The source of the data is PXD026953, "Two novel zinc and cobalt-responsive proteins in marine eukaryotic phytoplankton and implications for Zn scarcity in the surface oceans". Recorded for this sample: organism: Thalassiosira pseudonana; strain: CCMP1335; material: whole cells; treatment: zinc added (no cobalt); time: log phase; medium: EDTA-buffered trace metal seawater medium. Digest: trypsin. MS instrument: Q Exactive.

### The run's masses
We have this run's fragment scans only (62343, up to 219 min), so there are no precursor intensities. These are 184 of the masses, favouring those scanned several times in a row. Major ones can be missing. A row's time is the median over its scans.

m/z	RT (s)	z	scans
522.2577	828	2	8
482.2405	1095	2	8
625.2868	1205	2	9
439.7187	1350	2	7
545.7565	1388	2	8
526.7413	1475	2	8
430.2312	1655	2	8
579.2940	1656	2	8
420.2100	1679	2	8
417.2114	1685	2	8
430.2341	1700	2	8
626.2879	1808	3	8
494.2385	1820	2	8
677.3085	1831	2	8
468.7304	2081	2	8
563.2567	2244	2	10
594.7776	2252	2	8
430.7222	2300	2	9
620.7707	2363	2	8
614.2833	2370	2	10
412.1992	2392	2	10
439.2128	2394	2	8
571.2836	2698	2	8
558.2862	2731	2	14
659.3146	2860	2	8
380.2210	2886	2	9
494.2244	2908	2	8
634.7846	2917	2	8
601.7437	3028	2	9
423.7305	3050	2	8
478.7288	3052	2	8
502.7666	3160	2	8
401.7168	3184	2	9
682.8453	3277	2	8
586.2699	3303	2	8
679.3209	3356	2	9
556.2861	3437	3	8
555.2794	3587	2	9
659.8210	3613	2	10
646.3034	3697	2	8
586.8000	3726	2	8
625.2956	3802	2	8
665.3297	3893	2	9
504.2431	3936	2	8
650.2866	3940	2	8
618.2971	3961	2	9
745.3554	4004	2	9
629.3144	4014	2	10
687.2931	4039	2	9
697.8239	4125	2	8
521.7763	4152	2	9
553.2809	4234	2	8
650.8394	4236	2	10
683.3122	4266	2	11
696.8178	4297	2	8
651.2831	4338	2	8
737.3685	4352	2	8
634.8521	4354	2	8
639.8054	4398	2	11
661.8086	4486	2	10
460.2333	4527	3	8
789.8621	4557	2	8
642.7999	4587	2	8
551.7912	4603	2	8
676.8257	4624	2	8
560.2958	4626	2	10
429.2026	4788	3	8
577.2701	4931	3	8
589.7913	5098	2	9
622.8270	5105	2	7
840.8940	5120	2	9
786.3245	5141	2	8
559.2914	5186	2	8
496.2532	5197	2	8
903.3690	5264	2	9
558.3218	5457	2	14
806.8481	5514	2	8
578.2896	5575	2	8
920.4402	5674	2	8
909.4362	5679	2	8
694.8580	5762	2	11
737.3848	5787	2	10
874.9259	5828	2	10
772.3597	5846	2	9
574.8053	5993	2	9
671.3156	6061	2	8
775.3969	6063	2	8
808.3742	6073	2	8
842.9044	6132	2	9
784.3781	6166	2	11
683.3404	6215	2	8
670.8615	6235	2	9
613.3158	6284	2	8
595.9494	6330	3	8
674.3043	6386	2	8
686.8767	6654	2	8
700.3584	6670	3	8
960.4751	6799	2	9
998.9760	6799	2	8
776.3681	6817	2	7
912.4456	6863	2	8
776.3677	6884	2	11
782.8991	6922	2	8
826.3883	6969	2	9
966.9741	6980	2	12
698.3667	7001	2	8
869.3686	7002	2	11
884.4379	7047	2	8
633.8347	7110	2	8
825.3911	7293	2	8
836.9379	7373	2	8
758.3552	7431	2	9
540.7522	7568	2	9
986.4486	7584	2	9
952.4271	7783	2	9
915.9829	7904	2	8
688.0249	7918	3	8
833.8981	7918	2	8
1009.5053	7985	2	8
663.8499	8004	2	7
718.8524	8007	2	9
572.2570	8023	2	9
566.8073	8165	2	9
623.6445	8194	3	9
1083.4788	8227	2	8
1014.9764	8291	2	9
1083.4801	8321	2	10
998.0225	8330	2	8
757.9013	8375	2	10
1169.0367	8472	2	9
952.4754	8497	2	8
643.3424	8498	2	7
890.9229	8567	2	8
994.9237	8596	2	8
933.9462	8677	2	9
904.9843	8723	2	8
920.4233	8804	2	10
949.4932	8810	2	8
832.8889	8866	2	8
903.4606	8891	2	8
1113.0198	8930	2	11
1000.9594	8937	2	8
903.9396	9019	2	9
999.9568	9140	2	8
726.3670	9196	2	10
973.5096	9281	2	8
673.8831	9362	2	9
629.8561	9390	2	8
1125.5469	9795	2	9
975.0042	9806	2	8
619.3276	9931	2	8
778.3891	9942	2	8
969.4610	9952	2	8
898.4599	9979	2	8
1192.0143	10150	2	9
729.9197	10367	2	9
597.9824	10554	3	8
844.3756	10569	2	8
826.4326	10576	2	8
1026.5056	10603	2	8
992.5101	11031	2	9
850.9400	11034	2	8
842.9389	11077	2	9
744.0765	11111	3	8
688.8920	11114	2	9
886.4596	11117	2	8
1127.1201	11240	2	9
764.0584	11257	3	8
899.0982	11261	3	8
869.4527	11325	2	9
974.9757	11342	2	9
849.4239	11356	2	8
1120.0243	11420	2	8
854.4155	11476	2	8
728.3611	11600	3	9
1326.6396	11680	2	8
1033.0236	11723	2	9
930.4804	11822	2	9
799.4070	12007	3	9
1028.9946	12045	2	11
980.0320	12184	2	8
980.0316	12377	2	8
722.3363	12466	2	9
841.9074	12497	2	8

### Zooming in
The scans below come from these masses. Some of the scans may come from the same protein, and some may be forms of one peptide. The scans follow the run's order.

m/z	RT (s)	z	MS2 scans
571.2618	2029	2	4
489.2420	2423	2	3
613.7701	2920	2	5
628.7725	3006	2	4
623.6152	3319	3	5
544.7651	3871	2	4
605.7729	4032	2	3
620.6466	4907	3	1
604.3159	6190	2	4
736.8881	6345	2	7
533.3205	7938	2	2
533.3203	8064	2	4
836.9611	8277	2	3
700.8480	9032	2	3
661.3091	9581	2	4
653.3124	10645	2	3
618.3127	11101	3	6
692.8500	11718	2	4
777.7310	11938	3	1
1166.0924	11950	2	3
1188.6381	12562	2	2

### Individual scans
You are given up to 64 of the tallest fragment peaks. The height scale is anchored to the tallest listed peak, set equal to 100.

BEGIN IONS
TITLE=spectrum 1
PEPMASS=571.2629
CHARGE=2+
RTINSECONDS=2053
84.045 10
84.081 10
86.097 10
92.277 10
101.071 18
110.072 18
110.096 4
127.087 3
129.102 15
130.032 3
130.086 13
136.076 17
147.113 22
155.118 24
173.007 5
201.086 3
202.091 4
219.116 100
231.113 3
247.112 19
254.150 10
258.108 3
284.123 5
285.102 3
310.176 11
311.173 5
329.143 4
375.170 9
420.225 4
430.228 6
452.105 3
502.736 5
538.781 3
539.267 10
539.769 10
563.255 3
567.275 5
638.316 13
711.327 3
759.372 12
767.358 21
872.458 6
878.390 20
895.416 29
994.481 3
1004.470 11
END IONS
Best match: M[+15.9949]VQEAEQYK (secure)
From: Heat shock protein 70 (hsp70, B8C635, Thalassiosira pseudonana)
Annotated peaks:
219.12,a2
895.42,y7
147.11,y1
767.36,y6
878.39,y7-NH3
247.11,b2
101.07,immonium Q
136.08,immonium Y
129.10,y1-H2O
638.32,y5
130.09,y1-NH3
310.18,y2
84.08,immonium K-NH3
84.05,immonium E-H2O
539.77,precursor-CH4SO^2 iso1
539.27,precursor-CH4SO^2
375.17,b3
311.17,b3-CH4SO
567.28,y4
420.23,y3-H2O
329.14,int(QEA)
994.48,y8
201.09,int(EA)
258.11,int(QE)

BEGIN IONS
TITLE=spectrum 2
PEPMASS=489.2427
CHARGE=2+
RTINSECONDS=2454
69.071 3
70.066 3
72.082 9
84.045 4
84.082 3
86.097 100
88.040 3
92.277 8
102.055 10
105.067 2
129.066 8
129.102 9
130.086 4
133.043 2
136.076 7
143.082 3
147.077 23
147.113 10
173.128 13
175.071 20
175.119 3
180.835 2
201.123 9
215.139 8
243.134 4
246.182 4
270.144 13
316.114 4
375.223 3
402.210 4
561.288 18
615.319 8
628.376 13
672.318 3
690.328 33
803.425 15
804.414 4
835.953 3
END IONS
Best match: SSIEGEEVK (secure)
From: Heat shock protein 70 (hsp70, B8C635, Thalassiosira pseudonana)
Annotated peaks:
86.10,immonium L/I
690.33,y6
147.08,a2
175.07,b2
561.29,y5
803.43,y7
270.14,b3-H2O
173.13,int(SI-CO)
147.11,y1
102.06,immonium E
201.12,int(SI)
72.08,immonium V
129.10,y1-H2O
215.14,int(IE-CO)
316.11,int(EGE)
246.18,y2
243.13,int(IE)
84.05,immonium E-H2O
130.09,y1-NH3
402.21,y7^2
84.08,immonium K-NH3
375.22,y3
672.32,y6-H2O

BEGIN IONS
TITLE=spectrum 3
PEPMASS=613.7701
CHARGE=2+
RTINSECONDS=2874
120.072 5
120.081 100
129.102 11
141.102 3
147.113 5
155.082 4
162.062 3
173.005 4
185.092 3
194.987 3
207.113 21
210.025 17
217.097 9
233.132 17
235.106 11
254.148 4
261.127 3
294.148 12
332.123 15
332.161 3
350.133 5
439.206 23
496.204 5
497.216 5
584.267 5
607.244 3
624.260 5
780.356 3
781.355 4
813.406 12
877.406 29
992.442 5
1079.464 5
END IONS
Best match: FSDPGVQSDM[+15.9949]K (secure)
From: Heat shock protein 70 (hsp70, B8C635, Thalassiosira pseudonana)
Annotated peaks:
120.08,immonium F
877.41,y8
439.21,y8^2
207.11,a2
332.12,b3-H2O
813.41,y8-CH4SO
294.15,y2
129.10,y1-H2O
235.11,b2
217.10,b2-H2O
496.20,y4
350.13,b3
624.26,y5
584.27,int(PGVQSD)
992.44,y9
1079.46,y10
147.11,y1
155.08,int(PG)
254.15,int(PGV)
780.36,y7
607.24,y5-NH3

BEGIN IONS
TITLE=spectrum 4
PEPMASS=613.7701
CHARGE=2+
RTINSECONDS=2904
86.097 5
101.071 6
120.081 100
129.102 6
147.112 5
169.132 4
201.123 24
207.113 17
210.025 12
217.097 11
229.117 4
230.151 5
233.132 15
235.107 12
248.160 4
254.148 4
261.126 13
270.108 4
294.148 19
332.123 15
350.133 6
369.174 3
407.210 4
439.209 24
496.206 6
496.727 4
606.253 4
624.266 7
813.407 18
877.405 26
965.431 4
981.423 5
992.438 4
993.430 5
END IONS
The same precursor as scan 3. Shared peaks include scan 3's b3, y1, y2, y4, y5, y8, y8^2 and y9.
Best match: FSDPGVQSDM[+15.9949]K (secure)
From: Heat shock protein 70 (hsp70, B8C635, Thalassiosira pseudonana)
Annotated peaks:
120.08,immonium F
877.41,y8
439.21,y8^2
294.15,y2
813.41,y8-CH4SO
207.11,a2
332.12,b3-H2O
235.11,b2
217.10,b2-H2O
624.27,y5
129.10,y1-H2O
496.21,y4
101.07,immonium Q
350.13,b3
147.11,y1
230.15,y2-CH4SO
606.25,y5-H2O
496.73,y9^2
270.11,int(DPG)
992.44,y9
254.15,int(PGV)
407.21,y8-CH4SO^2
369.17,int(DPGV)

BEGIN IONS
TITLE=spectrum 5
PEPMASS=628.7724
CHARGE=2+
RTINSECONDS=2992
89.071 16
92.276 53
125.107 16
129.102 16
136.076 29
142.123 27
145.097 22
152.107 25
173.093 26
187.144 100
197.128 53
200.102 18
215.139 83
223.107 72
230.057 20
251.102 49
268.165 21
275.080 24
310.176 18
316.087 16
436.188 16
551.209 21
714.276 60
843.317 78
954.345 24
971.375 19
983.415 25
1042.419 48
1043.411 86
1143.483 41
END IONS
Best match: LTAQEYDC[+57.0215]EK (probable)
From: Uncharacterized protein (THAPSDRAFT_4536, B8BZJ8, Thalassiosira pseudonana)
Annotated peaks:
187.14,a2
215.14,b2
843.32,y6
714.28,y5
197.13,b2-H2O
1042.42,y8
1143.48,y9
136.08,immonium Y
173.09,int(TA)
954.35,y7-NH3
145.10,int(TA-CO)
268.17,b3-H2O
551.21,y4
971.38,y7
200.10,int(AQ)
436.19,y3
129.10,y1-H2O

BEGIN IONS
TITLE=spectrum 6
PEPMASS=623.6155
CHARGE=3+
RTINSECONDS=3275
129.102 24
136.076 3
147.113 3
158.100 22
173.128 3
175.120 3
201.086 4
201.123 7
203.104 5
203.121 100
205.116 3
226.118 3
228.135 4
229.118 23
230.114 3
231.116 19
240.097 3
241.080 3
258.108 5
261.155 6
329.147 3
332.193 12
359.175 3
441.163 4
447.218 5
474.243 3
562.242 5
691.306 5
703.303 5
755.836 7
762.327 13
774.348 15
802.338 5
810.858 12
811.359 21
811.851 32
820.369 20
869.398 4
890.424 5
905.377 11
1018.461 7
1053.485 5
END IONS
Best match: MVQEAEQYKAEDDANK (secure)
From: Heat shock protein 70 (hsp70, B8C635, Thalassiosira pseudonana)
Annotated peaks:
203.12,a2
129.10,y1-H2O
811.36,y14-NH3^2
231.12,b2
762.33,y7
332.19,y3
810.86,y14-H2O^2
755.84,y13^2
261.16,y2
258.11,int(QE)
890.42,y8
447.22,y4
1053.49,y9
703.30,b12-NH3^2
562.24,y5
869.40,y15^2
228.14,int(VQ)
201.09,int(EA)
329.15,int(QEA)
147.11,y1
359.18,b3
230.11,int(QE-CO)
240.10,int(QE-H2O)
136.08,immonium Y

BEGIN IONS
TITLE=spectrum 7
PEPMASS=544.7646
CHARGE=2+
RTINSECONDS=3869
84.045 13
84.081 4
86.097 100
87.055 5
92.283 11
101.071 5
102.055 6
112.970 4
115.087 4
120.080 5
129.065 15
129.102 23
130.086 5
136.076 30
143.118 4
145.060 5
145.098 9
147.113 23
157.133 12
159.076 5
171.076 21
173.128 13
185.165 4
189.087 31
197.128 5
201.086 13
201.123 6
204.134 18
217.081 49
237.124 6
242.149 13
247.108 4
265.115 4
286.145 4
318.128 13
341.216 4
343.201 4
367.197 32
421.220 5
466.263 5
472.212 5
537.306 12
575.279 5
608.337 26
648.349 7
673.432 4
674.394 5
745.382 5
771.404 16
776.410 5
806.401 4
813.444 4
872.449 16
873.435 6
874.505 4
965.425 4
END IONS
Best match: TDTYAAVYGK (secure)
From: 40S ribosomal protein S7 (RS7, B8BUN1, Thalassiosira pseudonana)
Annotated peaks:
217.08,b2
367.20,y3
189.09,a2
136.08,immonium Y
608.34,y6
147.11,y1
129.10,y1-H2O
204.13,y2
872.45,y8
771.40,y7
242.15,int(AAV)
318.13,b3
537.31,y5
466.26,y4
130.09,y1-NH3
84.08,immonium K-NH3

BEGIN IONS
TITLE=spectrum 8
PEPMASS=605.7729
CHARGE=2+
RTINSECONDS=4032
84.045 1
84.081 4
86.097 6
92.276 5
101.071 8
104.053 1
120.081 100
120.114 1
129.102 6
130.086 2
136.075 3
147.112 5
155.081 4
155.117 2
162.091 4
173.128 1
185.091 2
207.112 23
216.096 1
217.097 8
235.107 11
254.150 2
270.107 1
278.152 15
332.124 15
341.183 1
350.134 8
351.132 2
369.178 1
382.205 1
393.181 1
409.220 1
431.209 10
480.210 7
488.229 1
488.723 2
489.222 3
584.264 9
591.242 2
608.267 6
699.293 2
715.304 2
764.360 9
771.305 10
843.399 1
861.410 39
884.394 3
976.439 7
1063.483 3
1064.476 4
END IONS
Compared with scan 3, the neutral mass is about 15.99 Da lighter. Recurring here: scan 3's b2, b3 and y1. Shifted by that mass: that scan's y2 to 278.15, y4 to 480.21, y5 to 608.27, y7 to 764.36, y8 to 861.41.
Best match: FSDPGVQSDMK (secure)
From: Heat shock protein 70 (hsp70, B8C635, Thalassiosira pseudonana)
Annotated peaks:
120.08,immonium F
861.41,y8
207.11,a2
332.12,b3-H2O
278.15,y2
235.11,b2
431.21,y8^2
764.36,y7
584.26,int(PGVQSD)
217.10,b2-H2O
101.07,immonium Q
350.13,b3
976.44,y9
480.21,y4
129.10,y1-H2O
608.27,y5
147.11,y1
155.08,int(PG)
84.08,immonium K-NH3
130.09,y1-NH3
591.24,y5-NH3
254.15,int(PGV)
488.72,y9^2
382.21,int(PGVQ)
104.05,immonium M
369.18,int(DPGV)
393.18,y3
84.05,immonium Q-NH3
843.40,y8-H2O
270.11,int(DPG)
216.10,int(QS)

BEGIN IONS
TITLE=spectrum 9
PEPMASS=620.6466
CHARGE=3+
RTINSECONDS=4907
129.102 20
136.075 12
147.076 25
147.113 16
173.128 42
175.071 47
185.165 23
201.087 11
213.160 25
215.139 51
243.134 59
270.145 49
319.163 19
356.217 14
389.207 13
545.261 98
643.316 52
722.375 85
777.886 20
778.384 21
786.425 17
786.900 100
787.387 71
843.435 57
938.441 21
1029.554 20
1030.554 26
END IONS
Against scan 2, this peptide measures about 882.45 Da heavier. The peaks in common include scan 2's b2 and y1. Moved by the same mass, divided by the ion's charge: scan 2's y7^2 to 843.44 (y15^2 here).
Best match: SSIEGEEVKDKIPEGDK (secure)
From: Heat shock protein 70 (hsp70, B8C635, Thalassiosira pseudonana)
Annotated peaks:
786.90,y14^2
545.26,y5
722.38,y13^2
243.13,int(IE)
843.44,y15^2
215.14,int(IE-CO)
270.15,b3-H2O
175.07,b2
147.08,a2
778.38,y14-NH3^2
777.89,y14-H2O^2
129.10,y1-H2O
1029.55,y9
319.16,y3
786.43,y7
147.11,y1

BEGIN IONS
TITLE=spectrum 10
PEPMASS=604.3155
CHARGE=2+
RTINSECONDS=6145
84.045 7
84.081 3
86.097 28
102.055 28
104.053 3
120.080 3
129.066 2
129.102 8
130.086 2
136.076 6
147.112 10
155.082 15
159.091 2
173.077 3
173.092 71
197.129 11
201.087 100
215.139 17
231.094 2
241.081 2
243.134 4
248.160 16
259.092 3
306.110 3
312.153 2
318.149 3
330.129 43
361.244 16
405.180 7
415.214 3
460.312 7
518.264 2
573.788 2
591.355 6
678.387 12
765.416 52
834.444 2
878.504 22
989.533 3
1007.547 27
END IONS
Best match: AEEISSMVLTK (secure)
From: Heat shock protein 70 (hsp70, B8C635, Thalassiosira pseudonana)
Annotated peaks:
201.09,b2
173.09,a2
765.42,y7
330.13,b3
86.10,immonium L/I
102.06,immonium E
1007.55,y9
878.50,y8
215.14,int(LT)
248.16,y2
361.24,y3
678.39,y6
197.13,int(LT-H2O)
147.11,y1
129.10,y1-H2O
405.18,int(SSMV)
460.31,y4
84.05,immonium E-H2O
591.36,y5
243.13,int(EI)
989.53,y9-H2O
306.11,int(SSM)
259.09,int(EE)
84.08,immonium K-NH3
104.05,immonium M
318.15,int(SMV)
241.08,int(EE-H2O)
130.09,y1-NH3

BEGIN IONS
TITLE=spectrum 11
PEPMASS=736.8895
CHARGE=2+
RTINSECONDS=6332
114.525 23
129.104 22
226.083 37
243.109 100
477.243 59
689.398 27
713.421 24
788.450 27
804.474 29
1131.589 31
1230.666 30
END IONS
Best match: NQVDEVVLVGGSTR (probable)
From: Heat shock protein 70 (hsp70, B8C635, Thalassiosira pseudonana)
Annotated peaks:
243.11,b2
477.24,y5
226.08,b2-NH3
1131.59,y11
1230.67,y12
689.40,y7
788.45,y8

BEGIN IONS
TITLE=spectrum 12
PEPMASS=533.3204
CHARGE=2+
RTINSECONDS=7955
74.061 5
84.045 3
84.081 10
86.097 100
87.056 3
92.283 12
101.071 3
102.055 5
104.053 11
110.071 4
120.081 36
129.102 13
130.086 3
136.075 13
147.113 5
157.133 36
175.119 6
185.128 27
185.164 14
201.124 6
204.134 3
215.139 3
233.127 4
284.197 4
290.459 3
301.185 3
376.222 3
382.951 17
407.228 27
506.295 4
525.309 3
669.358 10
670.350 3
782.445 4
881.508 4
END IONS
Best match: AIVIYVPYK (probable)
From: 40S ribosomal protein S7 (RS7, B8BUN1, Thalassiosira pseudonana)
Annotated peaks:
86.10,immonium L/I
157.13,a2
407.23,y3
185.13,b2
129.10,y1-H2O
136.08,immonium Y
669.36,y5
84.08,immonium K-NH3
147.11,y1
284.20,b3
506.30,y4
881.51,y7
782.45,y6
130.09,y1-NH3
376.22,int(VIY)

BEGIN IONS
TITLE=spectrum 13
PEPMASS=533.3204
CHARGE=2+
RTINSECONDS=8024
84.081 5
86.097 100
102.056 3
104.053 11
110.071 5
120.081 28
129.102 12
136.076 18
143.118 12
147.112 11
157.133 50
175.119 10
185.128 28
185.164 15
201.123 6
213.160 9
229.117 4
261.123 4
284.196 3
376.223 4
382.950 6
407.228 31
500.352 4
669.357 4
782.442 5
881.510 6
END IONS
Same precursor as scan 12. The peaks in common include scan 12's b2, b3, y1, y3, y5, y6 and y7.
Best match: AIVIYVPYK (probable)
From: 40S ribosomal protein S7 (RS7, B8BUN1, Thalassiosira pseudonana)
Annotated peaks:
86.10,immonium L/I
157.13,a2
407.23,y3
185.13,b2
136.08,immonium Y
185.16,int(IV-CO)
129.10,y1-H2O
147.11,y1
213.16,int(IV)
881.51,y7
84.08,immonium K-NH3
782.44,y6
669.36,y5
376.22,int(VIY)
261.12,int(PY)
284.20,b3

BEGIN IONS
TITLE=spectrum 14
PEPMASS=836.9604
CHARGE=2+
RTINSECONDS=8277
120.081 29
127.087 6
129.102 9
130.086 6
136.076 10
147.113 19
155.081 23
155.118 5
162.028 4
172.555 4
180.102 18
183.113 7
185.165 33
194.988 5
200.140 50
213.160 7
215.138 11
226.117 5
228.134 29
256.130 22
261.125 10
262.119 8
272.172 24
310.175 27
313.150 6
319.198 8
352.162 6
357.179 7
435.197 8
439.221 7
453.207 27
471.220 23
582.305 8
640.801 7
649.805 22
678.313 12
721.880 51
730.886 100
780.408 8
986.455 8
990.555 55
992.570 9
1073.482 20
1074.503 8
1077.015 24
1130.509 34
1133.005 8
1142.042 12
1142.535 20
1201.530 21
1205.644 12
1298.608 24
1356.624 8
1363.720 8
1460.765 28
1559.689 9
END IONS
Best match: VIPGTGGTPIIEVEYK (probable)
From: Heat shock protein 70 (hsp70, B8C635, Thalassiosira pseudonana)
Annotated peaks:
730.89,y14^2
990.56,y8
721.88,y14-H2O^2
185.17,a2
1460.77,y14
310.18,y2
471.22,int(PGTGGT)
256.13,int(PGT)
147.11,y1
1205.64,y11
136.08,immonium Y
129.10,y1-H2O
780.41,y6
213.16,b2
439.22,y3
130.09,y1-NH3
313.15,int(PGTG)

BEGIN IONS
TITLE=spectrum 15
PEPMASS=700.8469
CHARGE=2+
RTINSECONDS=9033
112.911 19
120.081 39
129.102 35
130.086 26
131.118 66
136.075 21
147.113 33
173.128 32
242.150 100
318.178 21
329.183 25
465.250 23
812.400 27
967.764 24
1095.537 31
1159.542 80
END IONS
Best match: IQSM[+15.9949]LAEFFNGK (secure)
From: Heat shock protein 70 (hsp70, B8C635, Thalassiosira pseudonana)
Annotated peaks:
242.15,b2
1159.54,y10
120.08,immonium F
129.10,y1-H2O
147.11,y1
812.40,y7
130.09,y1-NH3
329.18,b3
465.25,y4
318.18,y3

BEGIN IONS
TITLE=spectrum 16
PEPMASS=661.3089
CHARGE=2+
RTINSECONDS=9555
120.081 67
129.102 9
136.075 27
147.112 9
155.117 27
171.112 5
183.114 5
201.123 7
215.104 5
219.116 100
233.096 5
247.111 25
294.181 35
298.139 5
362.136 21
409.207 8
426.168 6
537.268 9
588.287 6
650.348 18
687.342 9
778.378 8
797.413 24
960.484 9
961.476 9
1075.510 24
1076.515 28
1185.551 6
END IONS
Best match: M[+15.9949]VDYFLQDFK (secure)
From: Heat shock protein 70 (hsp70, B8C635, Thalassiosira pseudonana)
Annotated peaks:
219.12,a2
120.08,immonium F
294.18,y2
1076.52,y8 iso1
136.08,immonium Y
247.11,b2
797.41,y6
1075.51,y8
362.14,b3
650.35,y5
147.11,y1
129.10,y1-H2O
960.48,y7
537.27,y4
409.21,y3
426.17,int(DYF)
298.14,b3-CH4SO
183.11,b2-CH4SO
215.10,int(VD)

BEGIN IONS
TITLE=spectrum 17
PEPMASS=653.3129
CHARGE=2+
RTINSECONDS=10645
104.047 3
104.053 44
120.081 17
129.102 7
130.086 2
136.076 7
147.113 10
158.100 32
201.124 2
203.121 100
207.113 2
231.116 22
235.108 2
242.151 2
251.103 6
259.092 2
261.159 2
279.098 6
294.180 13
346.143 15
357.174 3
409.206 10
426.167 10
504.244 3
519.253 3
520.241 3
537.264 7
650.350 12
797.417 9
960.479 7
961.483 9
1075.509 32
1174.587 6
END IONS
Compared with scan 16, the neutral mass is about 15.99 Da lighter. The peaks in common include that scan's y1, y2, y3, y4, y5, y6, y7 and y8. Moved by the same mass: scan 16's b2 to 231.12, b3 to 346.14.
Best match: MVDYFLQDFK (secure)
From: Heat shock protein 70 (hsp70, B8C635, Thalassiosira pseudonana)
Annotated peaks:
203.12,a2
104.05,immonium M
1075.51,y8
231.12,b2
120.08,immonium F
346.14,b3
294.18,y2
650.35,y5
147.11,y1
409.21,y3
426.17,int(DYF)
797.42,y6
961.48,y7 iso1
960.48,y7
537.26,y4
129.10,y1-H2O
136.08,immonium Y
279.10,int(DY)
251.10,int(DY-CO)
1174.59,y9
520.24,y4-NH3
504.24,int(FLQD)
519.25,y4-H2O
357.17,int(LQD)
130.09,y1-NH3
242.15,int(LQ)
261.16,int(FL)

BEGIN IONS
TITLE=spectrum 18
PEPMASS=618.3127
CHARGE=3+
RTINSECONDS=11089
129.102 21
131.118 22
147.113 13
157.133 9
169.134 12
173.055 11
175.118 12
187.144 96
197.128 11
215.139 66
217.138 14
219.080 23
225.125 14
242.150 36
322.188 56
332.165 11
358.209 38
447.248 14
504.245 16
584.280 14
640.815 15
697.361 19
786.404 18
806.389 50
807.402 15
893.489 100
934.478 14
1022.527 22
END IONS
Best match: IQSMLAEFFNGKEPNK (probable)
From: Heat shock protein 70 (hsp70, B8C635, Thalassiosira pseudonana)
Annotated peaks:
806.39,y14^2
358.21,y3
242.15,b2
129.10,y1-H2O
697.36,y12^2
786.40,y7
640.82,y11^2
225.13,b2-NH3
147.11,y1
332.17,int(SML)

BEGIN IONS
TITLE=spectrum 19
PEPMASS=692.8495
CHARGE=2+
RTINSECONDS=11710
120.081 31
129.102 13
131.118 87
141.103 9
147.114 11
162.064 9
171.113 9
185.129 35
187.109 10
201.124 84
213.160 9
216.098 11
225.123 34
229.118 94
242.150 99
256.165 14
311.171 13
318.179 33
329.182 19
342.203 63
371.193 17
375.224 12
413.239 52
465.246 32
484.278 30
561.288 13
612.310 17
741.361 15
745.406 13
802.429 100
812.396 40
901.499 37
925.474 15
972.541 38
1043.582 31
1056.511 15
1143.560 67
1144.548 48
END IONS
Relative to scan 15, the neutral mass is about 15.99 Da lighter. The peaks in common include that scan's b2, b3, y1, y3, y4 and y7. Moved by the same mass: that scan's y10 to 1143.56.
Best match: IQSMLAEFFNGK (secure)
From: Heat shock protein 70 (hsp70, B8C635, Thalassiosira pseudonana)
Annotated peaks:
242.15,b2
1143.56,y10
812.40,y7
225.12,b2-NH3
318.18,y3
465.25,y4
120.08,immonium F
329.18,b3
612.31,y5
1056.51,y9
741.36,y6
925.47,y8
129.10,y1-H2O
311.17,b3-H2O
147.11,y1
187.11,y2-NH3
Probable co-eluting peptide: DILAAVGALADVEK (2+), giving b2 229.12, b3 342.20, y3 375.22, b4 413.24, b5 484.28, y5 561.29, y7 745.41, y8 802.43, y9 901.50, y10 972.54

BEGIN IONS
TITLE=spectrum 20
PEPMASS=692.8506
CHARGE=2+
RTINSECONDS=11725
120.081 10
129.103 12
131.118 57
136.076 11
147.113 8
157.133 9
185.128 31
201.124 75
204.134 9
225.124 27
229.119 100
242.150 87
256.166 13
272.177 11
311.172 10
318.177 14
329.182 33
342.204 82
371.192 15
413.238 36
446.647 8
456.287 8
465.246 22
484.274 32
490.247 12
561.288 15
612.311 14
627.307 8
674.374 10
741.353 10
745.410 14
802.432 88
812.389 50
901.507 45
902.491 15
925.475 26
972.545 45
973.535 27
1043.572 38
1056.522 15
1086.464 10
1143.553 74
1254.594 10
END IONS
Same precursor as scan 19 and at about the same time. Shared peaks include that scan's y3, y4, y5, y6, y7, y8, y9 and y10.
Best match: IQSMLAEFFNGK (secure)
From: Heat shock protein 70 (hsp70, B8C635, Thalassiosira pseudonana)
Annotated peaks:
242.15,b2
1143.55,y10
812.39,y7
329.18,b3
225.12,b2-NH3
925.48,y8
465.25,y4
1056.52,y9
612.31,y5
318.18,y3
129.10,y1-H2O
120.08,immonium F
1254.59,y11-NH3
311.17,b3-H2O
741.35,y6
204.13,y2
627.31,b6-NH3
147.11,y1
Probable co-eluting peptide: DILAAVGALADVEK (2+), giving b2 229.12, b3 342.20, b4 413.24, b5 484.27, y4 490.25, y5 561.29, y6 674.37, y7 745.41, y8 802.43, y11 1043.57

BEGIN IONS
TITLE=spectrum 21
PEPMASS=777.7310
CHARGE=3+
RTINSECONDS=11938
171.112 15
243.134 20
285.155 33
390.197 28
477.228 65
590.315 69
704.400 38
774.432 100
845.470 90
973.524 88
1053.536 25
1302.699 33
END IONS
Best match: GINPDEAVAYGATVQAAILSGADK (probable)
From: Heat shock protein 70 (hsp70, B8C635, Thalassiosira pseudonana)
Annotated peaks:
774.43,y8
845.47,y9
973.52,y10
590.32,y6
477.23,y5
285.16,b3
390.20,y4
171.11,b2

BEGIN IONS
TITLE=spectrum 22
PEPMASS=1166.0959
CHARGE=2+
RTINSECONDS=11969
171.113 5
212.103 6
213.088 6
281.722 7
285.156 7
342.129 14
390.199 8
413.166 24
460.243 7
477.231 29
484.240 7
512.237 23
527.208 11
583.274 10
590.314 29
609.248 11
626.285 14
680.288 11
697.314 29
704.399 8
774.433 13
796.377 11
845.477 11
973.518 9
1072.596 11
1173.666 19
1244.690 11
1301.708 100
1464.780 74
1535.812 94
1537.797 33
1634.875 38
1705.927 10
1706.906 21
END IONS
Same neutral mass as scan 21, at another charge. Recurring here: scan 21's b2, b3, y4, y5, y6, y8, y9 and y10.
Best match: GINPDEAVAYGATVQAAILSGADK (secure)
From: Heat shock protein 70 (hsp70, B8C635, Thalassiosira pseudonana)
Annotated peaks:
1301.71,y14
1535.81,y16
1464.78,y15
1634.88,y17
697.31,b7
477.23,y5
590.31,y6
413.17,int(PDEA)
512.24,int(PDEAV)
1173.67,y12
342.13,int(PDE)
626.29,b6
774.43,y8
1244.69,y13
680.29,b7-NH3
796.38,b8
845.48,y9
1072.60,y11
609.25,b6-NH3
1705.93,y18
583.27,int(PDEAVA)
973.52,y10
390.20,y4
285.16,b3
213.09,int(PD)
212.10,int(NP)
171.11,b2

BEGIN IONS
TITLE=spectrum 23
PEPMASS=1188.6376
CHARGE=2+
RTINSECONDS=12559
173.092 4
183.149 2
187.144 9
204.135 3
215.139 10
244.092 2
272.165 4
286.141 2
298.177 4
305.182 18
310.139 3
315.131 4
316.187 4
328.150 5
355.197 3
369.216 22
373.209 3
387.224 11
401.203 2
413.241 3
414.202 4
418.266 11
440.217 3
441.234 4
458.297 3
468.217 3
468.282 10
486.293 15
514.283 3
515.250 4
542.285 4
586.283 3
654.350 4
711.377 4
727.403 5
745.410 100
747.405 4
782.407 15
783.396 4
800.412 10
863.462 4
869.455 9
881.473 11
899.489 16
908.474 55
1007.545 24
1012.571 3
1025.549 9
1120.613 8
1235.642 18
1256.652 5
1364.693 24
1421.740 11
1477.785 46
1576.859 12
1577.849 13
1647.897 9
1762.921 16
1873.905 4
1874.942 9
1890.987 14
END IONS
Best match: TLTAVQDAVLEDIVYPTEITGK (probable)
From: 40S ribosomal protein S7 (RS7, B8BUN1, Thalassiosira pseudonana)
Annotated peaks:
745.41,y7
908.47,y8
1477.79,y13
1007.55,y9
1364.69,y12
369.22,b4-H2O
305.18,y3
1235.64,y11
1762.92,y16
899.49,b9
782.41,b8-H2O
486.29,b5
1890.99,y17
1576.86,y14
881.47,b9-H2O
387.22,b4
418.27,y4
800.41,b8
468.28,b5-H2O
215.14,b2
1647.90,y15
187.14,a2
1120.61,y10
1256.65,b12
328.15,int(PTE)
727.40,y7-H2O
316.19,b3
298.18,b3-H2O
414.20,int(AVQD)
315.13,int(QDA)
783.40,b8-NH3
441.23,int(PTEI)
173.09,int(TA)
542.29,int(PTEIT)
711.38,b7-H2O
458.30,a5
1012.57,b10
204.14,y2
310.14,int(PTE-H2O)
413.24,int(AVLE)
244.09,int(QD)
401.20,int(EITG)
286.14,int(DAV)

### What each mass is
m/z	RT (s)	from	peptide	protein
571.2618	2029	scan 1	M[+15.9949]VQEAEQYK	hsp70
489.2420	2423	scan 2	SSIEGEEVK	hsp70
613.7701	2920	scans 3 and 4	FSDPGVQSDM[+15.9949]K	hsp70
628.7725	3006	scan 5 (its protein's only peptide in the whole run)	LTAQEYDC[+57.0215]EK	Uncharacterized protein (B8BZJ8) (rests on one peptide)
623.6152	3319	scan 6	MVQEAEQYKAEDDANK	hsp70
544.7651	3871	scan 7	TDTYAAVYGK	RS7
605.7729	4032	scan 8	FSDPGVQSDMK	hsp70
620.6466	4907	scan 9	SSIEGEEVKDKIPEGDK	hsp70
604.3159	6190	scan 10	AEEISSMVLTK	hsp70
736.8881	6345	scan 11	NQVDEVVLVGGSTR	hsp70
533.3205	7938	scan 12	AIVIYVPYK	RS7
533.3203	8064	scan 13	AIVIYVPYK	RS7
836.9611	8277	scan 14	VIPGTGGTPIIEVEYK	hsp70
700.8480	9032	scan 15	IQSM[+15.9949]LAEFFNGK	hsp70
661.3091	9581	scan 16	M[+15.9949]VDYFLQDFK	hsp70
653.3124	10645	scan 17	MVDYFLQDFK	hsp70
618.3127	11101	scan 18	IQSMLAEFFNGKEPNK	hsp70
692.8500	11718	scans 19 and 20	IQSMLAEFFNGK	hsp70
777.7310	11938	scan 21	GINPDEAVAYGATVQAAILSGADK	hsp70
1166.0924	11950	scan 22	GINPDEAVAYGATVQAAILSGADK	hsp70
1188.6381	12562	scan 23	TLTAVQDAVLEDIVYPTEITGK	RS7

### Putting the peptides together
- Scans 1, 2, 3, 4, 6, 8, 9, 10, 11, 14, 15, 16, 17, 18, 19, 20, 21 and 22: 12 peptides of Heat shock protein 70 (hsp70, B8C635, Thalassiosira pseudonana). These scans cover residues 80-90, 96-111, 119-129, 239-248, 331-344, 348-387, 521-536 and 554-570 of its 653 residues.
- Scans 7, 12, 13 and 23: 3 peptides of 40S ribosomal protein S7 (RS7, B8BUN1, Thalassiosira pseudonana). These scans cover residues 57-65, 118-139 and 167-176 of its 188 residues.